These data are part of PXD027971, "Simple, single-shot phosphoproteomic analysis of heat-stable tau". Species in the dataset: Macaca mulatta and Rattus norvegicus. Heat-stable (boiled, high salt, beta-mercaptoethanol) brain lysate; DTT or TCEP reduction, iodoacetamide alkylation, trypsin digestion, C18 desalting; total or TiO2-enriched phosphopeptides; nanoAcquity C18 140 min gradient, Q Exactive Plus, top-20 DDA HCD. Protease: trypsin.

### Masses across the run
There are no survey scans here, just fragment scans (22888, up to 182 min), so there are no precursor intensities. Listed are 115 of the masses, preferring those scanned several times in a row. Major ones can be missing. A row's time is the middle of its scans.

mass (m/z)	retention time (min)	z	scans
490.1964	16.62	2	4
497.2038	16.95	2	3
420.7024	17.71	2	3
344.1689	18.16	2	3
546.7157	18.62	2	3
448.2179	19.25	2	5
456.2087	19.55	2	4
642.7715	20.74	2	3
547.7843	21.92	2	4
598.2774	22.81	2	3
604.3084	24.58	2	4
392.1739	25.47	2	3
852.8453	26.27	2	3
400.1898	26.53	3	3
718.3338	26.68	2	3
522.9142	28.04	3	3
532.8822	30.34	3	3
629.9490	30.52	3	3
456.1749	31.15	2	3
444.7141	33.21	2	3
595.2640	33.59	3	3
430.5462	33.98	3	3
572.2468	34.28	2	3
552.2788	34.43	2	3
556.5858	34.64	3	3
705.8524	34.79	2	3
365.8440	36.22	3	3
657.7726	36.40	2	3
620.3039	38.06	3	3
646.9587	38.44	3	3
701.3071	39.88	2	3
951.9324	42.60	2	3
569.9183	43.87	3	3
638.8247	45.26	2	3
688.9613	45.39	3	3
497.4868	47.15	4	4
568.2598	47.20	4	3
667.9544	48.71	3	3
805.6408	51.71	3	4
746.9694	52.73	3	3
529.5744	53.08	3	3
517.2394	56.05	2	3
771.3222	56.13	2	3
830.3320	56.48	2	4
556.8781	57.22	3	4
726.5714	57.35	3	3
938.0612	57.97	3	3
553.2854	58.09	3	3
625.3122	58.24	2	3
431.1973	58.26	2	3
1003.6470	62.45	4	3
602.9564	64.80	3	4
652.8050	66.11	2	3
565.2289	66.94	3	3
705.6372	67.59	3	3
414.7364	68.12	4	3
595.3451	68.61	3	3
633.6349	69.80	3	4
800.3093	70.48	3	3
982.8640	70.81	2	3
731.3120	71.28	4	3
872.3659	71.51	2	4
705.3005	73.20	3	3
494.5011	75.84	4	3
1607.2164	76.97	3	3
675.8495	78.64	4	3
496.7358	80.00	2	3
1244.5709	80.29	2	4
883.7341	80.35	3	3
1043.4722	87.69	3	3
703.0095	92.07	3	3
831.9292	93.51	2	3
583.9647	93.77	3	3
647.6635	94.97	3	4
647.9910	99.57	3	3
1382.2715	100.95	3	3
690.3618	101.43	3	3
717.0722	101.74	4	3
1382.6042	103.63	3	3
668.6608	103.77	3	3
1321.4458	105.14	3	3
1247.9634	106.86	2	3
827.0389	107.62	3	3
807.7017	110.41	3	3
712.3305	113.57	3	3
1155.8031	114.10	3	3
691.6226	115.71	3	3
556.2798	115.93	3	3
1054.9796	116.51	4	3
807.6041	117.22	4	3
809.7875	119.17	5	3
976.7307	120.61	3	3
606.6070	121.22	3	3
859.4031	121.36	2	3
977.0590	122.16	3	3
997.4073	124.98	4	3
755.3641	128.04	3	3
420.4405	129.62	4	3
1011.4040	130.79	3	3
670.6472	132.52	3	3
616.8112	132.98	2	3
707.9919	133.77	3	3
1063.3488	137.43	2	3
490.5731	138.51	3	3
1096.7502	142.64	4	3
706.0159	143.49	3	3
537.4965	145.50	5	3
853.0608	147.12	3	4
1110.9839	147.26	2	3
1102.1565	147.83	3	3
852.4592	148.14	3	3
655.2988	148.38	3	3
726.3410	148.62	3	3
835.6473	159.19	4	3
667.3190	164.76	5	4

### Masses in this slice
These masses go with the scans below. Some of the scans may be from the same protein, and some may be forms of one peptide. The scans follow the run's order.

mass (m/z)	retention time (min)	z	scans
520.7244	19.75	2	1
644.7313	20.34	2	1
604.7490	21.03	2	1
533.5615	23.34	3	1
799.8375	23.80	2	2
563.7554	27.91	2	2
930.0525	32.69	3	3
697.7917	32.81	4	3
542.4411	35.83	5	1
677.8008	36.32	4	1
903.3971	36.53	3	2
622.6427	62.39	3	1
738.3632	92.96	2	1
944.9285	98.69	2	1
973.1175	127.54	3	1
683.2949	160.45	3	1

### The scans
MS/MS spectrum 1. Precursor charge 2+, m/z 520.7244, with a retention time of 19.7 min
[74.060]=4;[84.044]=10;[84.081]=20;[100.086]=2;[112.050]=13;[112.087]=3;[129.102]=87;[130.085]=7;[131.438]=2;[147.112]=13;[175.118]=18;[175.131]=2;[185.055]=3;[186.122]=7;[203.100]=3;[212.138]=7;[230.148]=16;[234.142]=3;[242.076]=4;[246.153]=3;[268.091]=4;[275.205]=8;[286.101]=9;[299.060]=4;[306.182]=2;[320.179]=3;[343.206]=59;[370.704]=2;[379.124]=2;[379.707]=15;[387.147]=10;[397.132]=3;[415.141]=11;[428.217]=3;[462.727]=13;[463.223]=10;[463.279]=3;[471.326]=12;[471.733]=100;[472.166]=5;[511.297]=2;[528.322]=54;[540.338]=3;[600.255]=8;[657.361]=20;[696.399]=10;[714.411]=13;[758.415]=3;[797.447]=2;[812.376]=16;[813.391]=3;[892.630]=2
Putative peptide: S[Phospho]DTEGKPAR (0.98)
Source protein: Transcription elongation factor A like 5 (Tceal5, M0RDJ7, Rattus norvegicus)
Annotation: imm T 74.060 | imm E-H2O 84.044 | imm K-NH3 84.081 | imm R-NH3 112.087 | y1 175.118 | b2-H3PO4 185.055 | int(GK) 186.122 | y2 246.153 | b3-H3PO4 286.101 | y6-H2O++ 320.179 | y3 343.206 | y7-H2O++ 370.704 | y7++ 379.707 | b4-H3PO4 415.141 | y8-H2O++ 428.217 | p-H3PO4++ 471.733 | b5-H3PO4 472.166 | y5-NH3 511.297 | y5 528.322 | b6-H3PO4 600.255 | y6 657.361 | y7 758.415

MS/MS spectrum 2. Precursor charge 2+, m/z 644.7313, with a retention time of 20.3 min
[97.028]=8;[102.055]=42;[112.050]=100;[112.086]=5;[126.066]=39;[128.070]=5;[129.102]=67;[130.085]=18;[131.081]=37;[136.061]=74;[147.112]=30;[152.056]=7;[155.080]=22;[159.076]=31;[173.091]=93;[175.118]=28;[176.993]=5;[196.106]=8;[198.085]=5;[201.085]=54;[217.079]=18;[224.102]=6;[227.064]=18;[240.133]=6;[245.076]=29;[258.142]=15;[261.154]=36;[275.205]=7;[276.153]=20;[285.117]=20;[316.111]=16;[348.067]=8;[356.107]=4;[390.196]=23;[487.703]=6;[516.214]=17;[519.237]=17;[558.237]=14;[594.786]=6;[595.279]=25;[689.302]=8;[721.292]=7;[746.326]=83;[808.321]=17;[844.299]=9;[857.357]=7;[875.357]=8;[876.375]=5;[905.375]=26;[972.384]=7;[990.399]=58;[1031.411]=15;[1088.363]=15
Putative peptide: AEDEGS[Phospho]TEEGGK (0.90); AEDEGST[Phospho]EEGGK (0.10)
Source protein: Transcription elongation factor A like 5 (Tceal5, M0RDJ7, Rattus norvegicus)
Annotation (top candidate): imm E 102.055 | y1-H2O 129.102 | y1-NH3 130.085 | y1 147.112 | a2 173.091 | b2 201.085 | y3 261.154 | b3 316.111 | y4 390.196 | y5 519.237 | y7-H3PO4 689.302 | y8-H3PO4 746.326 | y8 844.299 | y10-H3PO4 990.399 | y10 1088.363

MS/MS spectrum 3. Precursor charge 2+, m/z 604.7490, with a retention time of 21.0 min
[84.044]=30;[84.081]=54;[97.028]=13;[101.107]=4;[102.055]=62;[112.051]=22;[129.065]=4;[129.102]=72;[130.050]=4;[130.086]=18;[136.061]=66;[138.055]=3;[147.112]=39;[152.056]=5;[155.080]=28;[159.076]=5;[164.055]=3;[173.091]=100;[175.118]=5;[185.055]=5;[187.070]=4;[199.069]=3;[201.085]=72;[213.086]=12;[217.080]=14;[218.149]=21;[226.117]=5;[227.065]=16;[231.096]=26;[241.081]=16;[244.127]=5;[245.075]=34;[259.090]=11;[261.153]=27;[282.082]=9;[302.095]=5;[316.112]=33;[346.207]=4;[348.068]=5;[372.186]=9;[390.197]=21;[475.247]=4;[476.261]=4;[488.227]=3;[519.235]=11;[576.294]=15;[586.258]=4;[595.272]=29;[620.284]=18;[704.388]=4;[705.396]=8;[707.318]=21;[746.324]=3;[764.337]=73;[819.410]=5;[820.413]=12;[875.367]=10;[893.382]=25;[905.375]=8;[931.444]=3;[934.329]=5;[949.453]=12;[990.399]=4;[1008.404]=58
Compared with scan 2, this peptide measures about 79.96 Da lighter. The peaks in common include scan 2's b2, b3, y1, y3, y4 and y5. Moved by the same mass: that scan's y8 to 764.337, y10 to 1008.404.
Putative peptide: AEDEGSTEEGGK (0.99)
Source protein: Transcription elongation factor A like 5 (Tceal5, M0RDJ7, Rattus norvegicus)
Annotation: imm E-H2O 84.044 | imm K-NH3 84.081 | imm K 101.107 | imm E 102.055 | y1-H2O 129.102 | y1-NH3 130.086 | y1 147.112 | int(EG-CO) 159.076 | a2 173.091 | int(EG) 187.070 | b2 201.085 | int(TE-H2O) 213.086 | int(ED-CO) 217.080 | int(ED-H2O) 227.065 | int(TE) 231.096 | y3-NH3 244.127 | int(ED) 245.075 | y3 261.153 | int(DEG) 302.095 | b3 316.112 | y4-H2O 372.186 | y4 390.197 | y5 519.235 | y6 620.284 | y7 707.318 | y8-H2O 746.324 | y8 764.337 | y9-H2O 875.367 | y9 893.382 | y10-H2O 990.399 | y10 1008.404
Likely interfering peptide: EEEDKTEQAK (2+, m/z 603.78): y2 218.149 | b2 259.090 | y3 346.207 | y4 475.247 | y5 576.294 | y6 704.388 | y7 819.410

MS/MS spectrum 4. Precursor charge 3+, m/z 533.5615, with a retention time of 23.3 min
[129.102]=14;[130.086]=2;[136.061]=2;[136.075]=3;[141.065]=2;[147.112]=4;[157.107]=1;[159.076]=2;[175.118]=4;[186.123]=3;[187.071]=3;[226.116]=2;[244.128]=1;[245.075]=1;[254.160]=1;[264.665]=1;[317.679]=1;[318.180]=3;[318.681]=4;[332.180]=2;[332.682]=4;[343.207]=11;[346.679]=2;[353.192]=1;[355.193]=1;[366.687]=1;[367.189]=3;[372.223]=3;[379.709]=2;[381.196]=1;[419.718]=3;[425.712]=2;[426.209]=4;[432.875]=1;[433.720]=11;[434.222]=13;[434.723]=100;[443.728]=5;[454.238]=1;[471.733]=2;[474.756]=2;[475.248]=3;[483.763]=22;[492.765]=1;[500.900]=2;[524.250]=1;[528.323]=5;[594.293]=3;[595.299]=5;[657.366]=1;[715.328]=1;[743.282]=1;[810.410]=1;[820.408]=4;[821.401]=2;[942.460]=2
Relative to scan 1, this peptide measures about 558.23 Da heavier. Recurring here: scan 1's y1, y3, y5, y6 and y7++.
Putative peptide: ADEDKS[Phospho]DTEGKPAR (0.90)
Source protein: Transcription elongation factor A like 5 (Tceal5, M0RDJ7, Rattus norvegicus)
Annotation: y1-H2O 157.107 | a2 159.076 | y1 175.118 | b2 187.071 | y5++ 264.665 | y3 343.207 | y7++ 379.709 | y9-H3PO4++ 471.733 | p-H3PO4+++ 500.900 | y5 528.323 | y6 657.366 | y13-H3PO4++ 715.328 | b7-H3PO4 743.282 | y9-H3PO4 942.460

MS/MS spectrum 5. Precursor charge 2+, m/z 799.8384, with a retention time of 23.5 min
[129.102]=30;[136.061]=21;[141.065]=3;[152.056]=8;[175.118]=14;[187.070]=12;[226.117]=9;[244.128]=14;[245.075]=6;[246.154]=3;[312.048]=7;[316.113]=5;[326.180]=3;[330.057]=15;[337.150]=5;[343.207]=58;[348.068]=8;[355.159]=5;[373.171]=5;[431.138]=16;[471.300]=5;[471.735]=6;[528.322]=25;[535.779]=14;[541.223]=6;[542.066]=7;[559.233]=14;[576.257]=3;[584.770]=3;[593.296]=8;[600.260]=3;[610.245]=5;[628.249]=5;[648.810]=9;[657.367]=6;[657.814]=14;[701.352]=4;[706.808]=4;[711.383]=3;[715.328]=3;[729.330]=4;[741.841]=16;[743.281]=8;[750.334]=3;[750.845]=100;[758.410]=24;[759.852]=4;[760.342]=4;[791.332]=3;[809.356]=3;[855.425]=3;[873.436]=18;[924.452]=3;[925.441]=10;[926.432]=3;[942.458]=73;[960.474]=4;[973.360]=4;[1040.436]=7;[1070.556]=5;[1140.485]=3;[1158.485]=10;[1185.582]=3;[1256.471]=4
The same neutral mass as scan 4, at another charge and at about the same time. Recurring here: scan 4's b2, y1, y3, y5 and y6.
Putative peptide: ADEDKS[Phospho]DTEGKPAR (0.99)
Source protein: Transcription elongation factor A like 5 (Tceal5, M0RDJ7, Rattus norvegicus)
Annotation: y1 175.118 | b2 187.070 | int(DK) 244.128 | int(DE) 245.075 | y2 246.154 | b3 316.113 | y3-NH3 326.180 | y3 343.207 | int(EDK-H2O) 355.159 | int(EDK) 373.171 | b4 431.138 | y4 471.300 | y9-H3PO4++ 471.735 | y5 528.322 | y10-H3PO4++ 535.779 | b5-H2O 541.223 | b5 559.233 | y10-NH3++ 576.257 | y10++ 584.770 | y11-H3PO4++ 593.296 | b6-H3PO4 628.249 | y6 657.367 | y12-H3PO4++ 657.814 | y12++ 706.808 | y13-H3PO4++ 715.328 | b7-H3PO4 743.281 | p-H3PO4++ 750.845 | y7 758.410 | y8-H2O 855.425 | y8 873.436 | y9-H3PO4 942.458 | b9-H3PO4 973.360 | y9 1040.436 | y10-H3PO4 1070.556 | b11-H3PO4 1158.485 | y11-H3PO4 1185.582 | b11 1256.471

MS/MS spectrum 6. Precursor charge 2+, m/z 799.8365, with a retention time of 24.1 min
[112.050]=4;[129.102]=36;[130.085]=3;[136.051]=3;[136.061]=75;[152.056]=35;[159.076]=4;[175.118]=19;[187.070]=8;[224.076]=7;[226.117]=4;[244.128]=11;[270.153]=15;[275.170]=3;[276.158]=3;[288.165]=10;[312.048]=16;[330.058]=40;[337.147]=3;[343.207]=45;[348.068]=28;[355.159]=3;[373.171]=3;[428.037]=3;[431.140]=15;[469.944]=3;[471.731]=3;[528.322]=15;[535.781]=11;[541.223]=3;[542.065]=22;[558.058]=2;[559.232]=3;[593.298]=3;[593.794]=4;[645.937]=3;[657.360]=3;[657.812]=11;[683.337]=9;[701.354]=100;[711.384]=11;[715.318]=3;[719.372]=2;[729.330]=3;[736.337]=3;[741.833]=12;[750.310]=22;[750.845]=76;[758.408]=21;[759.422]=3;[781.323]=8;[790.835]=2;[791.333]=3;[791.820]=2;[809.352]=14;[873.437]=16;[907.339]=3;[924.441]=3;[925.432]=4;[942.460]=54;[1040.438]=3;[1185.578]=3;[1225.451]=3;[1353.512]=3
The same precursor as scan 5. Recurring here: scan 5's b5, y1, y3, y5, y6, y7, y8 and y9.
Putative peptide: ADEDKS[Phospho]DTEGKPAR (0.99)
Source protein: Transcription elongation factor A like 5 (Tceal5, M0RDJ7, Rattus norvegicus)
Annotation: a2 159.076 | y1 175.118 | b2 187.070 | y3 343.207 | int(EDK-H2O) 355.159 | int(EDK) 373.171 | b4 431.140 | y9-H3PO4++ 471.731 | y5 528.322 | y10-H3PO4++ 535.781 | b5-H2O 541.223 | b5 559.232 | y11-H3PO4++ 593.298 | y11-H3PO4++ iso1 593.794 | y6 657.360 | y12-H3PO4++ 657.812 | p-H3PO4++ 750.845 | y7 758.408 | p-H2O++ 790.835 | p-H2O++ iso1 791.333 | y8 873.437 | y9-H3PO4 942.460 | y9 1040.438 | y11-H3PO4 1185.578 | b12 1353.512

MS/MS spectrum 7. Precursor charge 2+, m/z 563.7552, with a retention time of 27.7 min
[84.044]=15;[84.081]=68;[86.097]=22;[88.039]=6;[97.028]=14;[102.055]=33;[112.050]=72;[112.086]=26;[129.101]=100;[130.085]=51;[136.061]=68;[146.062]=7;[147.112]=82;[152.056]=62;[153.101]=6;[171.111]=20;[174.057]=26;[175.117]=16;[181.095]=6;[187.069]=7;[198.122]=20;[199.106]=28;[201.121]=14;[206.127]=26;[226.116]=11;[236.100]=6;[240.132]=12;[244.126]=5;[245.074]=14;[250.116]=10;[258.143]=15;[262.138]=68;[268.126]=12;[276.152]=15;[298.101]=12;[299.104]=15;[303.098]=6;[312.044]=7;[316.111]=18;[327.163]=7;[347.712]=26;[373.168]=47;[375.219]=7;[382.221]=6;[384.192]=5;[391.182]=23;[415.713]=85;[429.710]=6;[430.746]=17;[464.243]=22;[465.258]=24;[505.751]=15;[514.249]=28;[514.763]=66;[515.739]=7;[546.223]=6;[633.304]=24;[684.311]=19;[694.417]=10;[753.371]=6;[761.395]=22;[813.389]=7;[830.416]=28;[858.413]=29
Putative peptide: TPS[Phospho]KEEVEK (0.99)
Source protein: R3H domain containing 2 (R3hdm2, A0A0G2K4E8, Rattus norvegicus)
Annotation: imm E-H2O 84.044 | imm K-NH3 84.081 | imm E 102.055 | y1-H2O 129.101 | y1-NH3 130.085 | y1 147.112 | a2 171.111 | b2-H2O 181.095 | b2 199.106 | y2-H2O 258.143 | b3-H3PO4 268.126 | y2 276.152 | y3 375.219 | y7-H3PO4++ 415.713 | y8-H3PO4++ 464.243 | p-H3PO4++ 514.763 | y5 633.304 | b7-H3PO4 753.371 | y6 761.395 | y7-H3PO4 830.416

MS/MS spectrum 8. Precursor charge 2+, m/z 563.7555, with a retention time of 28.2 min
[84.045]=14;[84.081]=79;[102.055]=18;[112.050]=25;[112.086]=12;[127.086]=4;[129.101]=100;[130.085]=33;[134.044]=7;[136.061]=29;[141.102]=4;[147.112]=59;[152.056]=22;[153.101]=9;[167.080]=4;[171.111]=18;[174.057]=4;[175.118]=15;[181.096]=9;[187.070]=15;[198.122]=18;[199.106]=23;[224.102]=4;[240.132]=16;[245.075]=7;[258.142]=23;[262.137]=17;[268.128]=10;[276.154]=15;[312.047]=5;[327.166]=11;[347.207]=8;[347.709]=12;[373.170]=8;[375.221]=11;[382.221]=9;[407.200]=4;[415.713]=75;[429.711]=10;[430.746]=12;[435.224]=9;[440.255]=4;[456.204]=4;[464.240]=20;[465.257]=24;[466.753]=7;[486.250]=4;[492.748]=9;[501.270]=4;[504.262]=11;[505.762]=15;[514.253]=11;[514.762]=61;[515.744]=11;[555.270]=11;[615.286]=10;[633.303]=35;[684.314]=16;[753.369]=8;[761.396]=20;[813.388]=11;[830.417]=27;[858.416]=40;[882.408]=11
Same precursor as scan 7. Recurring here: that scan's b2, y1, y2, y3, y5 and y6.
Putative peptide: TPS[Phospho]KEEVEK (0.99)
Source protein: R3H domain containing 2 (R3hdm2, A0A0G2K4E8, Rattus norvegicus)
Annotation: imm E-H2O 84.045 | imm K-NH3 84.081 | imm E 102.055 | y1-H2O 129.101 | y1-NH3 130.085 | y1 147.112 | a2 171.111 | b2-H2O 181.096 | b2 199.106 | y2-H2O 258.142 | b3-H3PO4 268.128 | y2 276.154 | y3 375.221 | y7-H3PO4++ 415.713 | y8-H3PO4++ 464.240 | y4-H2O 486.250 | y4 504.262 | p-H3PO4++ 514.762 | y5 633.303 | b7-H3PO4 753.369 | y6 761.396 | y7-H3PO4 830.417 | b8-H3PO4 882.408

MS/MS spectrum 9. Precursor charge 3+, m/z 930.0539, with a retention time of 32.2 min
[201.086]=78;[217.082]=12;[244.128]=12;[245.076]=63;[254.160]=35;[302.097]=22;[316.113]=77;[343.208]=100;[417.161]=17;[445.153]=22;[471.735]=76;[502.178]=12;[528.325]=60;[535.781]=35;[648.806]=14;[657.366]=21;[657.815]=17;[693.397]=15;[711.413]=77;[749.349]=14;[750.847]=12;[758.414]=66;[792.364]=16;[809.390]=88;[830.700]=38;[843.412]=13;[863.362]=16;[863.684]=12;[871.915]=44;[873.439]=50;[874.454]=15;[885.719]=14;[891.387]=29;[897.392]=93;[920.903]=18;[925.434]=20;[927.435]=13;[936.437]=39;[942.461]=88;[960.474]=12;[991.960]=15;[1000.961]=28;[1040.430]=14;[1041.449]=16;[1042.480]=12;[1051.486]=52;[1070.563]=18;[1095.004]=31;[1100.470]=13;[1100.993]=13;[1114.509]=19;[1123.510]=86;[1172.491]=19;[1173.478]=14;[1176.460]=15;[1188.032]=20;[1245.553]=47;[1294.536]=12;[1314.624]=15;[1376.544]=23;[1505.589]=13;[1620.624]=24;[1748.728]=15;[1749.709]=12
Compared with scan 4, the neutral mass is about 1189.48 Da heavier. Recurring here: scan 4's y3, y5 and y6. Shifted by that mass: scan 4's b2 to 1376.544 (b14 here).
Putative peptide: AEDEGSTEEGGKADEDKS[Phospho]DTEGKPAR (0.99)
Source protein: Transcription elongation factor A like 5 (Tceal5, M0RDJ7, Rattus norvegicus)
Annotation: b2 201.086 | int(DT) 217.082 | int(DK) 244.128 | int(ED) 245.076 | int(DEG) 302.097 | b3 316.113 | y3 343.208 | a4 417.161 | b4 445.153 | y9-H3PO4++ 471.735 | b5 502.178 | y5 528.325 | y10-H3PO4++ 535.781 | y6 657.366 | y12-H3PO4++ 657.815 | y14-H3PO4++ 750.847 | y7 758.414 | y16-H3PO4++ 843.412 | y24+++ 863.362 | y17-H3PO4++ 871.915 | y8 873.439 | p-H3PO4+++ 897.392 | y17++ 920.903 | y18-H3PO4++ 936.437 | y9-H3PO4 942.461 | y19-H3PO4++ 1000.961 | y9 1040.430 | y20-H3PO4++ 1051.486 | y10-H3PO4 1070.563 | y21-H3PO4++ 1095.004 | y20++ 1100.470 | y22-H3PO4++ 1123.510 | y22++ 1172.491 | y23-H3PO4++ 1188.032 | y24-H3PO4++ 1245.553 | y24++ 1294.536 | y12-H3PO4 1314.624 | b14 1376.544 | b15 1505.589 | b16 1620.624

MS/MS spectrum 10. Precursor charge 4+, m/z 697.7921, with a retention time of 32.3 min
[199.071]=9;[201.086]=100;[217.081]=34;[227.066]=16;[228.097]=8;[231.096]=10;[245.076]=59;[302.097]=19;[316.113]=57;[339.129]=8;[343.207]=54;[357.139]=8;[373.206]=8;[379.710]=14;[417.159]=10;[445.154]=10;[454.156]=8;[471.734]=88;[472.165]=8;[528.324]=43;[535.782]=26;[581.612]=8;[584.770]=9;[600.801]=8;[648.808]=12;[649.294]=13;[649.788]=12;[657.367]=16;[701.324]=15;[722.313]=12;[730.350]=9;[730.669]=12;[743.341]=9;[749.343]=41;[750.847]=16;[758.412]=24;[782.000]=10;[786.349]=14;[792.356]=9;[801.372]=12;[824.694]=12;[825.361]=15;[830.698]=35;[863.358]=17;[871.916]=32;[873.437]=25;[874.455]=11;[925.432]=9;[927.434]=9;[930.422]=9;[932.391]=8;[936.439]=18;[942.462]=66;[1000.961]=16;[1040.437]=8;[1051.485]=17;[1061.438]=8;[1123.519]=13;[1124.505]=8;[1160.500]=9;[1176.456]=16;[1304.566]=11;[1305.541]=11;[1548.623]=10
Same neutral mass as scan 9, at another charge and at about the same time. Recurring here: that scan's b4, y3, y5, y6, y7, y8, y9 and y24+++.
Putative peptide: AEDEGSTEEGGKADEDKS[Phospho]DTEGKPAR (0.99)
Source protein: Transcription elongation factor A like 5 (Tceal5, M0RDJ7, Rattus norvegicus)
Annotation: int(DT-H2O) 199.071 | b2 201.086 | int(DT) 217.081 | int(ED-H2O) 227.066 | int(TE) 231.096 | int(ED) 245.076 | int(DEG) 302.097 | b3 316.113 | y3 343.207 | y7++ 379.710 | a4 417.159 | b4 445.154 | y9-H3PO4++ 471.734 | y5 528.324 | y10-H3PO4++ 535.782 | y10++ 584.770 | y6 657.367 | y14-H3PO4++ 750.847 | y7 758.412 | y22+++ 782.000 | y24+++ 863.358 | y17-H3PO4++ 871.916 | y8 873.437 | y18-H3PO4++ 936.439 | y9-H3PO4 942.462 | y19-H3PO4++ 1000.961 | y9 1040.437 | y20-H3PO4++ 1051.485

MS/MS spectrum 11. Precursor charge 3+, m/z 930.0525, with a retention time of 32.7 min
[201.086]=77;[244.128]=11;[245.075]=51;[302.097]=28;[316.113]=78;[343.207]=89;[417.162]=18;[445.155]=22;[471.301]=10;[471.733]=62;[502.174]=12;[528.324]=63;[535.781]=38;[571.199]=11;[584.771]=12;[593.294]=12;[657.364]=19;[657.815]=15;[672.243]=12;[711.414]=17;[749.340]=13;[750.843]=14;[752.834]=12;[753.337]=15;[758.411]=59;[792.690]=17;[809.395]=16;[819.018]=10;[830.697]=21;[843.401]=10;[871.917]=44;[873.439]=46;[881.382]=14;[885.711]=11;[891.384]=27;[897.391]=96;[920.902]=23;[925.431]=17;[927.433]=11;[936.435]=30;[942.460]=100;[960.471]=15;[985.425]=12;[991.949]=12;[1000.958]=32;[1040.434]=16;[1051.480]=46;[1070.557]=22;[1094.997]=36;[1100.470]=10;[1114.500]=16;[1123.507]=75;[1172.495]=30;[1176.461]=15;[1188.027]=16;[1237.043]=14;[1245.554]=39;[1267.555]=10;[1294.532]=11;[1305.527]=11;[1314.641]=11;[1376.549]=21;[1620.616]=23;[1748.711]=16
Same neutral mass as scan 10, in a different charge state and at about the same time. The peaks in common include scan 10's b4, y3, y5, y6, y7, y8, y9 and y10++.
Putative peptide: AEDEGSTEEGGKADEDKS[Phospho]DTEGKPAR (0.99)
Source protein: Transcription elongation factor A like 5 (Tceal5, M0RDJ7, Rattus norvegicus)
Annotation: b2 201.086 | int(DK) 244.128 | int(ED) 245.075 | int(DEG) 302.097 | b3 316.113 | y3 343.207 | a4 417.162 | b4 445.155 | y4 471.301 | y9-H3PO4++ 471.733 | b5 502.174 | y5 528.324 | y10-H3PO4++ 535.781 | b6-H2O 571.199 | y10++ 584.771 | y11-H3PO4++ 593.294 | y6 657.364 | y12-H3PO4++ 657.815 | b7-H2O 672.243 | y14-H3PO4++ 750.843 | y7 758.411 | y16-H3PO4++ 843.401 | y17-H3PO4++ 871.917 | y8 873.439 | p-H3PO4+++ 897.391 | y17++ 920.902 | y18-H3PO4++ 936.435 | y9-H3PO4 942.460 | y18++ 985.425 | y19-H3PO4++ 1000.958 | y9 1040.434 | y20-H3PO4++ 1051.480 | y10-H3PO4 1070.557 | y21-H3PO4++ 1094.997 | y20++ 1100.470 | y22-H3PO4++ 1123.507 | y22++ 1172.495 | y23-H3PO4++ 1188.027 | y24-H3PO4++ 1245.554 | y24++ 1294.532 | b14 1376.549 | b16 1620.616 | b17 1748.711

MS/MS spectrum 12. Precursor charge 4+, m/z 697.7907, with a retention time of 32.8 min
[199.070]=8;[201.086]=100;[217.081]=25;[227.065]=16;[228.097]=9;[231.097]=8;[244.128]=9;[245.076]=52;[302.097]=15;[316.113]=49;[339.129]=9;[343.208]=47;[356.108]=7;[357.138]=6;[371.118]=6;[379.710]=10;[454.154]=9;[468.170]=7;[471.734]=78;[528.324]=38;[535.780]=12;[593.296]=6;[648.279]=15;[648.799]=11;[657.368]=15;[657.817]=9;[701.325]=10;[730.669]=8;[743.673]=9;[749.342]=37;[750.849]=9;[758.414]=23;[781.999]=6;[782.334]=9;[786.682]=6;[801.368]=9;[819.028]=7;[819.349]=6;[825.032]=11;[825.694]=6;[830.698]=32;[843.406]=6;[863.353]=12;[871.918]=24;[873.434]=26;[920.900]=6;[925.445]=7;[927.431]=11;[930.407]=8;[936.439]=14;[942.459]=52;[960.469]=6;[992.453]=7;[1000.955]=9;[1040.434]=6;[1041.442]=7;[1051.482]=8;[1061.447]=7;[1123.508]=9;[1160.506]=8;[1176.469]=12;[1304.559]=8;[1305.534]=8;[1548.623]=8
Same neutral mass as scan 11, at another charge and at about the same time. Recurring here: that scan's b3, y3, y5, y6, y7, y8, y9 and y17++.
Putative peptide: AEDEGSTEEGGKADEDKS[Phospho]DTEGKPAR (0.99)
Source protein: Transcription elongation factor A like 5 (Tceal5, M0RDJ7, Rattus norvegicus)
Annotation: int(DT-H2O) 199.070 | b2 201.086 | int(DT) 217.081 | int(ED-H2O) 227.065 | int(TE) 231.097 | int(DK) 244.128 | int(ED) 245.076 | int(DEG) 302.097 | b3 316.113 | y3 343.208 | y7++ 379.710 | y9-H3PO4++ 471.734 | y5 528.324 | y10-H3PO4++ 535.780 | y11-H3PO4++ 593.296 | y6 657.368 | y12-H3PO4++ 657.817 | y14-H3PO4++ 750.849 | y7 758.414 | y22+++ 781.999 | y22+++ iso1 782.334 | y16-H3PO4++ 843.406 | y24+++ 863.353 | y17-H3PO4++ 871.918 | y8 873.434 | y17++ 920.900 | y18-H3PO4++ 936.439 | y9-H3PO4 942.459 | y19-H3PO4++ 1000.955 | y9 1040.434 | y19-NH3++ 1041.442 | y20-H3PO4++ 1051.482 | y22-H3PO4++ 1123.508

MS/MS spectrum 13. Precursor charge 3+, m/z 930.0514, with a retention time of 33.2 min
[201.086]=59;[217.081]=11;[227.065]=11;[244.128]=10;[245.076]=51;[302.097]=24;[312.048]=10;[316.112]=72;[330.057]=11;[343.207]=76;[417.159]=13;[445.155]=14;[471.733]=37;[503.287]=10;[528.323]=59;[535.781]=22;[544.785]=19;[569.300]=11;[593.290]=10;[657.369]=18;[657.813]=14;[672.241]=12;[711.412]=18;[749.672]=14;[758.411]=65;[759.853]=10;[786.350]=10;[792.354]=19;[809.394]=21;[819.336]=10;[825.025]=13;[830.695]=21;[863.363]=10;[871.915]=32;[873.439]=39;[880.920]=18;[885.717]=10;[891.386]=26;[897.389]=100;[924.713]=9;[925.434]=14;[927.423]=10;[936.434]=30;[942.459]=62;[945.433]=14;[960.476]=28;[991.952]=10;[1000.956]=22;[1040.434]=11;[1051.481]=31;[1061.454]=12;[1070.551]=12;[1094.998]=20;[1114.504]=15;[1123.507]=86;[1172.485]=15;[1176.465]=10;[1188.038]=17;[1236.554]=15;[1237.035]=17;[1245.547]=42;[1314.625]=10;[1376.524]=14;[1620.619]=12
Same neutral mass as scan 12, in a different charge state and at about the same time. The peaks in common include scan 12's b2, b3, y3, y5, y6, y7, y8 and y9.
Putative peptide: AEDEGSTEEGGKADEDKS[Phospho]DTEGKPAR (0.99)
Source protein: Transcription elongation factor A like 5 (Tceal5, M0RDJ7, Rattus norvegicus)
Annotation: b2 201.086 | int(DT) 217.081 | int(ED-H2O) 227.065 | int(DK) 244.128 | int(ED) 245.076 | int(DEG) 302.097 | b3 316.112 | y3 343.207 | a4 417.159 | b4 445.155 | y9-H3PO4++ 471.733 | y5 528.323 | y10-H3PO4++ 535.781 | y11-H3PO4++ 593.290 | y6 657.369 | y12-H3PO4++ 657.813 | b7-H2O 672.241 | y7 758.411 | y17-H3PO4++ 871.915 | y8 873.439 | p-H3PO4+++ 897.389 | y18-H3PO4++ 936.434 | y9-H3PO4 942.459 | y19-H3PO4++ 1000.956 | y9 1040.434 | y20-H3PO4++ 1051.481 | y10-H3PO4 1070.551 | y21-H3PO4++ 1094.998 | y22-H3PO4++ 1123.507 | y22++ 1172.485 | y23-H3PO4++ 1188.038 | y24-H3PO4++ 1245.547 | y12-H3PO4 1314.625 | b16 1620.619

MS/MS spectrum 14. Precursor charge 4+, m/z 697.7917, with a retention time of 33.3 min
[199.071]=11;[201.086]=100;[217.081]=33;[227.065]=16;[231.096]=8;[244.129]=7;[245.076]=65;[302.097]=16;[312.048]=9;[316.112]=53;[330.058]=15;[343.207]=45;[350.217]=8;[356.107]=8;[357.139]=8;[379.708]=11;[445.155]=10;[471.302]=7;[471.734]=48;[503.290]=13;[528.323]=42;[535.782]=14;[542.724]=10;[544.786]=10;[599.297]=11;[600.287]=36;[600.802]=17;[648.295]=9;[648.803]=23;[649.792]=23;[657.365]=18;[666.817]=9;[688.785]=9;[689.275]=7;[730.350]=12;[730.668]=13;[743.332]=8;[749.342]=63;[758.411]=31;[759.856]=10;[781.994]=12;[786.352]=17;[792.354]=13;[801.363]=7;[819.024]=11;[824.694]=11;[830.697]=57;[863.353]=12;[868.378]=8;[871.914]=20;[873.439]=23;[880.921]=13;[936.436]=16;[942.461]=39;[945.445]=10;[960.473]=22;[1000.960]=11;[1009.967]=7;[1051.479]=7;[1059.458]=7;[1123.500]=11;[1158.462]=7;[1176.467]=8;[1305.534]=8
Putative peptide: AEDEGST[Phospho]EEGGKADEDKSDTEGKPAR (0.40); AEDEGSTEEGGKADEDKS[Phospho]DTEGKPAR (0.35); AEDEGS[Phospho]TEEGGKADEDKSDTEGKPAR (0.25)
Source protein: Transcription elongation factor A like 5 (Tceal5, M0RDJ7, Rattus norvegicus)
Annotation (top candidate): int(DT-H2O) 199.071 | b2 201.086 | int(DT) 217.081 | int(ED-H2O) 227.065 | int(TE) 231.096 | int(DK) 244.129 | int(ED) 245.076 | int(DEG) 302.097 | b3 316.112 | y3 343.207 | y7++ 379.708 | b4 445.155 | y4 471.302 | y9-H2O++ 471.734 | y5 528.323 | y10-H2O++ 535.782 | y10++ 544.786 | y6 657.365 | y12++ 666.817 | y7 758.411 | y14++ 759.856 | y22+++ 781.994 | y24+++ 863.353 | y17-H2O++ 871.914 | y8 873.439 | y17++ 880.921 | y18-H2O++ 936.436 | y9-H2O 942.461 | y18++ 945.445 | y9 960.473 | y19-H2O++ 1000.960 | y19++ 1009.967 | y20-H3PO4++ 1051.479 | y22-H3PO4++ 1123.500

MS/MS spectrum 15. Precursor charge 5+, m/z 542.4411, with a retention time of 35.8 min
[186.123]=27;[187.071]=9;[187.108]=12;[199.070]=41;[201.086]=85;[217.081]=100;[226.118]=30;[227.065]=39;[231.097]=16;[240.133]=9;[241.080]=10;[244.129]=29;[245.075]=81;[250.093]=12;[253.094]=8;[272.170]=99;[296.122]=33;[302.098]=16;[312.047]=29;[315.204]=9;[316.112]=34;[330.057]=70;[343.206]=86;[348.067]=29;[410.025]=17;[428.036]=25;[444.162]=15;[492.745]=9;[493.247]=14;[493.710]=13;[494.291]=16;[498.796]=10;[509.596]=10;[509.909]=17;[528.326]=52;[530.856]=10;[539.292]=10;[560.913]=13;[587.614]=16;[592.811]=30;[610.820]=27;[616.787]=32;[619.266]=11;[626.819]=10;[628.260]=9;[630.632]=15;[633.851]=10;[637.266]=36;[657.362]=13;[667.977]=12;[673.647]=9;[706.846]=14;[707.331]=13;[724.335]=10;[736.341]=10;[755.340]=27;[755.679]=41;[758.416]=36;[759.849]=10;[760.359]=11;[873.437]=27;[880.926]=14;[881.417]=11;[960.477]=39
Against scan 13, the neutral mass is about 79.96 Da lighter. Recurring here: that scan's b2, b3, y3, y5, y6, y7 and y8. Shifted by that mass: that scan's y9 to 960.477.
Putative peptide: AEDEGSTEEGGKADEDKSDTEGKPAR (0.99)
Source protein: Transcription elongation factor A like 5 (Tceal5, M0RDJ7, Rattus norvegicus)
Annotation: b2 201.086 | int(DEG) 302.098 | b3 316.112 | y3 343.206 | y5 528.326 | y17+++ 587.614 | y18+++ 630.632 | y6 657.362 | y19+++ 673.647 | y20+++ 707.331 | y13++ 724.335 | y21+++ 736.341 | y22+++ 755.340 | y22+++ iso1 755.679 | y7 758.416 | y14++ 759.849 | y8 873.437 | y17++ 880.926 | y9 960.477

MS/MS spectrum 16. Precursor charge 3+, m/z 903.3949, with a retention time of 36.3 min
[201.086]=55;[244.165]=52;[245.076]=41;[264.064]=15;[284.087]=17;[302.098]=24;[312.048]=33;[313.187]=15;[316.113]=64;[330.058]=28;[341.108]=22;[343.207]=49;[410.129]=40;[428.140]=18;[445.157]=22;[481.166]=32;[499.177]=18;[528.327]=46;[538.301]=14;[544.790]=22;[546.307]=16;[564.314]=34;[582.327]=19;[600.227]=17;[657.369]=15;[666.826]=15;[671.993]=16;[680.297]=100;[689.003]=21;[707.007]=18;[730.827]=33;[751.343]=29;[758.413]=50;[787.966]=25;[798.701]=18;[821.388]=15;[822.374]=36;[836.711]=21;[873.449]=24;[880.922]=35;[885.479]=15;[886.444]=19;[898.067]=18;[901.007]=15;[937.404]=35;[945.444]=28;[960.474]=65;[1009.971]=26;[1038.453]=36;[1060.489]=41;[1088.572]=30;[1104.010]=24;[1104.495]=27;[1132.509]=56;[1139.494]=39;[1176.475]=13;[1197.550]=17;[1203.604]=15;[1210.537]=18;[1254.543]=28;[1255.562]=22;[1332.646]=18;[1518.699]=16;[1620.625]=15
Same neutral mass as scan 15, at another charge and at about the same time. The peaks in common include that scan's b3, y3, y5, y6, y7, y8, y9 and y17++.
Putative peptide: AEDEGSTEEGGKADEDKSDTEGKPAR (0.99)
Source protein: Transcription elongation factor A like 5 (Tceal5, M0RDJ7, Rattus norvegicus)
Annotation: b2 201.086 | int(ED) 245.076 | int(DEG-H2O) 284.087 | int(DEG) 302.098 | b3 316.113 | y3 343.207 | b4 445.157 | y5 528.327 | y10++ 544.790 | y6 657.369 | y12++ 666.826 | y14-NH3++ 751.343 | y7 758.413 | y8 873.449 | y17++ 880.922 | y18++ 945.444 | y9 960.474 | y19++ 1009.971 | y20++ 1060.489 | y10 1088.572 | y21++ 1104.010 | y22++ 1132.509 | y11 1203.604 | y24++ 1254.543 | y12 1332.646 | y14 1518.699 | b16 1620.625

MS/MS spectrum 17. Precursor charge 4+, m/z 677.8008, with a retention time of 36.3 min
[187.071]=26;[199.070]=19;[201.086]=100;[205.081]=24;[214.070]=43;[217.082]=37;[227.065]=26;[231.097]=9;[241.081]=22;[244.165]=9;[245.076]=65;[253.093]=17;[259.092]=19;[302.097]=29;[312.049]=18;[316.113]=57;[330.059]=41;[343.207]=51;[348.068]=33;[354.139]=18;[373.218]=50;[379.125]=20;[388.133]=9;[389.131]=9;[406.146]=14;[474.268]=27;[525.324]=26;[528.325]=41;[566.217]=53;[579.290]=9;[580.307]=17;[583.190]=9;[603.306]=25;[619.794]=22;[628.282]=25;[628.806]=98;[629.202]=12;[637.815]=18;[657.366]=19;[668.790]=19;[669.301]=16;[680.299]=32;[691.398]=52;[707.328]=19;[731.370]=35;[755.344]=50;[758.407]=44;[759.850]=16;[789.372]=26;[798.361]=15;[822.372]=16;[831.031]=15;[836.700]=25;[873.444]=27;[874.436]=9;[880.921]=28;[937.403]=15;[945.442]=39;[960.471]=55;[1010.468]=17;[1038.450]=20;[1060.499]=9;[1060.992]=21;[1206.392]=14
Same neutral mass as scan 15, in a different charge state and at about the same time. Shared peaks include scan 15's y6, y7, y8, y9, y14++, y17++, y20+++ and y22+++.
Putative peptide: AEDEGSTEEGGKADEDKSDTEGKPAR (0.99)
Source protein: Transcription elongation factor A like 5 (Tceal5, M0RDJ7, Rattus norvegicus)
Annotation: b2 201.086 | int(DEG) 302.097 | b3 316.113 | y3 343.207 | int(DEGS) 389.131 | y5 528.325 | y6 657.366 | y20+++ 707.328 | y22+++ 755.344 | y7 758.407 | y14++ 759.850 | y23+++ 798.361 | y24+++ 836.700 | y8 873.444 | y17++ 880.921 | y18++ 945.442 | y9 960.471

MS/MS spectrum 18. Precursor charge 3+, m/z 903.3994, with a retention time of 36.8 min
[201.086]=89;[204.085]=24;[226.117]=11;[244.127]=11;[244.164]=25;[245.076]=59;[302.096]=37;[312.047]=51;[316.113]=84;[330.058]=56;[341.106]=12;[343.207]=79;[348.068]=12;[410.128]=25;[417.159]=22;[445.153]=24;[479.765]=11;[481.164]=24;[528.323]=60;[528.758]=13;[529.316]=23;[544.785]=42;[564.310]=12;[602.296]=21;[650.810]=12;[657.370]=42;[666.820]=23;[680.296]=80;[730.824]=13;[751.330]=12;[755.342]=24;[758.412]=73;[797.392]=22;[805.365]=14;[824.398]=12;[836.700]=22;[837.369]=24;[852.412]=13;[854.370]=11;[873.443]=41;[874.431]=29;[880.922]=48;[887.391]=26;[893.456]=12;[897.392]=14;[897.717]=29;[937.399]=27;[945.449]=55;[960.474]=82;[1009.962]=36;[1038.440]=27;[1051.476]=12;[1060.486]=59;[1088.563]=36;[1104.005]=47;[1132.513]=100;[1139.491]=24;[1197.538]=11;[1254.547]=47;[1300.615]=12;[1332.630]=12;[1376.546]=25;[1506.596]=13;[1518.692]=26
The same neutral mass as scan 17, at another charge and at about the same time. Shared peaks include that scan's y5, y6, y7, y8, y9, y17++, y18++ and y24+++.
Putative peptide: AEDEGSTEEGGKADEDKSDTEGKPAR (0.99)
Source protein: Transcription elongation factor A like 5 (Tceal5, M0RDJ7, Rattus norvegicus)
Annotation: b2 201.086 | int(DK) 244.127 | int(ED) 245.076 | int(DEG) 302.096 | b3 316.113 | y3 343.207 | a4 417.159 | b4 445.153 | y5 528.323 | y10++ 544.785 | y11++ 602.296 | y6 657.370 | y12++ 666.820 | y14-NH3++ 751.330 | y7 758.412 | y24+++ 836.700 | y16++ 852.412 | y8 873.443 | y17++ 880.922 | p-H2O+++ 897.392 | p-NH3+++ 897.717 | y18++ 945.449 | y9 960.474 | y19++ 1009.962 | y20-H2O++ 1051.476 | y20++ 1060.486 | y10 1088.563 | y21++ 1104.005 | y22++ 1132.513 | y24++ 1254.547 | y12 1332.630 | b14 1376.546 | y14 1518.692

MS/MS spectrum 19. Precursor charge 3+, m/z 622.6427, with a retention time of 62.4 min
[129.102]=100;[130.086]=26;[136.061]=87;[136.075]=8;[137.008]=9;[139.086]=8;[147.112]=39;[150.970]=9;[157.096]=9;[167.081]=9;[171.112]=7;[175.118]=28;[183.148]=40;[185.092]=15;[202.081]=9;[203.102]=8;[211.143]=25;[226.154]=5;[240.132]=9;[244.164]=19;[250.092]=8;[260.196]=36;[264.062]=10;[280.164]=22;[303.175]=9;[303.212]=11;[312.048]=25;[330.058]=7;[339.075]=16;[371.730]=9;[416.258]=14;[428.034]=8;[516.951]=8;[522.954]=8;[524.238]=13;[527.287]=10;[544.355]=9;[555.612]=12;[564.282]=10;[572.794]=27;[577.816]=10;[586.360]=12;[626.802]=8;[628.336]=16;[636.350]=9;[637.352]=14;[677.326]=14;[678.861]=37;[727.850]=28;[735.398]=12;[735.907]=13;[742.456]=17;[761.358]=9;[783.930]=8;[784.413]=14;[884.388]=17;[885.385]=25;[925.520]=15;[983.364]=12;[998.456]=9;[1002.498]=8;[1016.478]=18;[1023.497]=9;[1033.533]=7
Putative peptide: GGSPLTTTQGGS[Phospho]PTKLQR (0.99)
Source protein: Catenin delta 2 (Ctnnd2, F1M787, Rattus norvegicus)
Annotation: y1 175.118 | b3 202.081 | y2 303.175 | y6++ 371.730 | y3 416.258 | y10-H3PO4++ 527.287 | y4 544.355 | y15+++ 555.612 | y11-H3PO4++ 577.816 | y11++ 626.802 | y12-H3PO4++ 628.336 | y12++ 677.326 | y13-H3PO4++ 678.861 | y13++ 727.850 | y14-H3PO4++ 735.398 | y6 742.456 | y15-H3PO4++ 783.930 | y9-H3PO4 925.520 | y9 1023.497

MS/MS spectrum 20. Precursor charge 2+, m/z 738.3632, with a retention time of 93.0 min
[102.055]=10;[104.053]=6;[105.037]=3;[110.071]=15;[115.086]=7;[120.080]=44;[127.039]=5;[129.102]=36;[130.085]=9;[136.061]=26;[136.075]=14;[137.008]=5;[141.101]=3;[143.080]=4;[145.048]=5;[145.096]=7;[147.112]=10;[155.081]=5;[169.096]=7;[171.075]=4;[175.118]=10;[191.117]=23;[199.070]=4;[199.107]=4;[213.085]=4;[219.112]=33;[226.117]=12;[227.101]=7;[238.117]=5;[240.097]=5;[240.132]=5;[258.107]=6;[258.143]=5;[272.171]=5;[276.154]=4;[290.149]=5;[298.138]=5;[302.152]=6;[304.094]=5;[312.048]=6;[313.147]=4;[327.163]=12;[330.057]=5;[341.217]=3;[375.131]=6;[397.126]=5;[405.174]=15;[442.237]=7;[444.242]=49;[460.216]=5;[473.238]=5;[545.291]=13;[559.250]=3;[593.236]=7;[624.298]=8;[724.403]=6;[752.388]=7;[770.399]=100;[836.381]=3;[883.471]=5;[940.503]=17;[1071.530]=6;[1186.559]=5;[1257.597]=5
Putative peptide: FAADMGIPQTPAEK (0.99)
Source protein: Isoaspartyl peptidase/L-asparaginase (Asrgl1, Q8VI04, Rattus norvegicus)
Annotation: imm E 102.055 | imm M 104.053 | int(AA-CO) 115.086 | imm F 120.080 | y1-H2O 129.102 | y1-NH3 130.085 | int(PA-CO) 141.101 | int(AA) 143.080 | y1 147.112 | int(PA) 169.096 | a2 191.117 | int(TP) 199.107 | b2 219.112 | int(PQ) 226.117 | int(AAD) 258.107 | y2-H2O 258.143 | y2 276.154 | b3 290.149 | int(PAE) 298.138 | int(MGI) 302.152 | int(DMG) 304.094 | int(PQT) 327.163 | int(ADMG) 375.131 | b4 405.174 | y4 444.242 | y5 545.291 | b6 593.236 | int(PQTPAE) 624.298 | y7-H2O 752.388 | y7 770.399 | y9 940.503 | y11 1186.559 | y12 1257.597

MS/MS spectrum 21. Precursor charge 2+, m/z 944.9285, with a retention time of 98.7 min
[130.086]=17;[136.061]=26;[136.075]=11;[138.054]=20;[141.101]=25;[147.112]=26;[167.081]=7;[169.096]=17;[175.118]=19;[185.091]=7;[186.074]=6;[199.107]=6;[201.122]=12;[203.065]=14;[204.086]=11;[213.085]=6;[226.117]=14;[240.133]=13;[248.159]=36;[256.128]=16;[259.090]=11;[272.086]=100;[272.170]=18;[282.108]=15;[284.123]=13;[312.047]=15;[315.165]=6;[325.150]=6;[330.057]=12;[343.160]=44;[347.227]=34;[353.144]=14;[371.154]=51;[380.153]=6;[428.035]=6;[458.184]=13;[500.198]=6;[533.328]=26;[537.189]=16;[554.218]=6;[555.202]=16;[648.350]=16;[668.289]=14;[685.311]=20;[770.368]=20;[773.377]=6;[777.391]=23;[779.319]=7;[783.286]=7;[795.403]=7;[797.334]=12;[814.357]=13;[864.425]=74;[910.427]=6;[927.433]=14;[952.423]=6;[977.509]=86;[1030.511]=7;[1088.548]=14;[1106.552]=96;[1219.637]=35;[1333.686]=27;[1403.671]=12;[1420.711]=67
Putative peptide: SDS[Phospho]VSNLELSEDSVVTK (0.90); S[Phospho]DSVSNLELSEDSVVTK (0.10)
Source protein: Endoplasmic reticulum junction formation protein lunapark (Lnpk, A6HMC2, Rattus norvegicus)
Annotation (top candidate): y1-NH3 130.086 | y1 147.112 | int(LS) 201.122 | b2 203.065 | y2 248.159 | b3-H3PO4 272.086 | int(SNL) 315.165 | y3 347.227 | b4-H3PO4 371.154 | b5-H3PO4 458.184 | y5 533.328 | y6 648.350 | b7-H3PO4 685.311 | y7 777.391 | b7 783.286 | b8-H3PO4 814.357 | y8 864.425 | b9-H3PO4 927.433 | y9 977.509 | y10-H2O 1088.548 | y10 1106.552 | y11 1219.637 | y12 1333.686 | y13-NH3 1403.671 | y13 1420.711

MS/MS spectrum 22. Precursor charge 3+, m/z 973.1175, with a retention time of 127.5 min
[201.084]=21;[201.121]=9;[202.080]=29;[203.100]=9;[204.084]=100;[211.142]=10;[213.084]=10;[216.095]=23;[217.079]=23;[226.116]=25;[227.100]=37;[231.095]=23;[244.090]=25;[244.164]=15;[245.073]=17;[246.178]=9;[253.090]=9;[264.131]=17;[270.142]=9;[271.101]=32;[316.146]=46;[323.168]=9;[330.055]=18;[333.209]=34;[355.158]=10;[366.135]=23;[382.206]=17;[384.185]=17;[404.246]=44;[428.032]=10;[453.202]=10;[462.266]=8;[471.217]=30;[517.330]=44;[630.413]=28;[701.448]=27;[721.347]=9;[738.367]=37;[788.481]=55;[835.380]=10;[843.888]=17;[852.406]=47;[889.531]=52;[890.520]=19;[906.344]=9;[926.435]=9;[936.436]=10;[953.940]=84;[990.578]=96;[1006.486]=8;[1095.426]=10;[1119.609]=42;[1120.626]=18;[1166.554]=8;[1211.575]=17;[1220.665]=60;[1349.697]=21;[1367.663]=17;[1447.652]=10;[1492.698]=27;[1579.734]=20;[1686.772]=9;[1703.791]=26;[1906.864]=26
Putative peptide: NSSLS[Phospho]PGLNTSNGDGSETETTSAILASVK (0.65); NSS[Phospho]LSPGLNTSNGDGSETETTSAILASVK (0.30)
Source protein: Catenin delta 2 (Ctnnd2, F1M787, Rattus norvegicus)
Annotation (top candidate): int(SL) 201.121 | b2 202.080 | int(TT) 203.100 | int(ET-H2O) 213.084 | int(NT) 216.095 | int(SE) 217.079 | int(ET) 231.095 | y2 246.178 | b3-H2O 271.101 | y3 333.209 | int(PGLN) 382.206 | b4-H2O 384.185 | y4 404.246 | b5-H3PO4 471.217 | y5 517.330 | y6 630.413 | y7 701.448 | b8-H3PO4 738.367 | y8 788.481 | b9-H3PO4 852.406 | y9 889.531 | y10 990.578 | y11 1119.609 | y24-NH3++ 1166.554 | y12 1220.665 | y13 1349.697

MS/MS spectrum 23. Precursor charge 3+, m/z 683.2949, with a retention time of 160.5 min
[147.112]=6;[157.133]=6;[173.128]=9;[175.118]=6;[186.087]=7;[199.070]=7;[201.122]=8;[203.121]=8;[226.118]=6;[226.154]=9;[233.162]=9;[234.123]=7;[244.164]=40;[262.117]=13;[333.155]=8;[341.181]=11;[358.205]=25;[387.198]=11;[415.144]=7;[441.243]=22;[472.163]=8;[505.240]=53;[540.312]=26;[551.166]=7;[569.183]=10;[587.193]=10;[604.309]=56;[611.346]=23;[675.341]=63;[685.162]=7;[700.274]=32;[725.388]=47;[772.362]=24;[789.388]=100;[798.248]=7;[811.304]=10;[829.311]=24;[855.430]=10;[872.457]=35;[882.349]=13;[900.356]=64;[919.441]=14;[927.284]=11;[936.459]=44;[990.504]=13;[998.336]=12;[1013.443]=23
Putative peptide: unidentified

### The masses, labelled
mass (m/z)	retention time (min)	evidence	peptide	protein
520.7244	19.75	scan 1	S[Phospho]DTEGKPAR	Tceal5
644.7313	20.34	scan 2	AEDEGS[Phospho]TEEGGK (site uncertain)	Tceal5
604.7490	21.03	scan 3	AEDEGSTEEGGK	Tceal5
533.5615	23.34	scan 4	ADEDKS[Phospho]DTEGKPAR	Tceal5
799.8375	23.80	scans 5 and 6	ADEDKS[Phospho]DTEGKPAR	Tceal5
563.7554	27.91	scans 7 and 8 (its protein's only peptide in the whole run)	TPS[Phospho]KEEVEK	R3hdm2 (rests on one peptide)
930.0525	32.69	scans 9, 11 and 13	AEDEGSTEEGGKADEDKS[Phospho]DTEGKPAR	Tceal5
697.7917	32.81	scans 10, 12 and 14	AEDEGSTEEGGKADEDKS[Phospho]DTEGKPAR	Tceal5
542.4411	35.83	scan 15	AEDEGSTEEGGKADEDKSDTEGKPAR	Tceal5
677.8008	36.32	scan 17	AEDEGSTEEGGKADEDKSDTEGKPAR	Tceal5
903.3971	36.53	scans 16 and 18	AEDEGSTEEGGKADEDKSDTEGKPAR	Tceal5
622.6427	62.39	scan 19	GGSPLTTTQGGS[Phospho]PTKLQR	Ctnnd2
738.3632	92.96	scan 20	FAADMGIPQTPAEK	Asrgl1
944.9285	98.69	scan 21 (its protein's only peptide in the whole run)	SDS[Phospho]VSNLELSEDSVVTK (site uncertain)	Lnpk (rests on one peptide)
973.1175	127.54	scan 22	NSSLS[Phospho]PGLNTSNGDGSETETTSAILASVK (site uncertain)	Ctnnd2
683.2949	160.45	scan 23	unknown	-

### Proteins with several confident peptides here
- Scans 1, 2, 3, 4, 5, 6, 9, 10, 11, 12, 13, 14, 15, 16, 17 and 18: 4 peptides of Transcription elongation factor A like 5 (Tceal5, M0RDJ7, Rattus norvegicus). These scans cover residues 53-78 of its 235 residues.
- Scans 19 and 22: 2 peptides of Catenin delta 2 (Ctnnd2, F1M787, Rattus norvegicus). These scans cover residues 28-56 and 262-279 of its 1247 residues.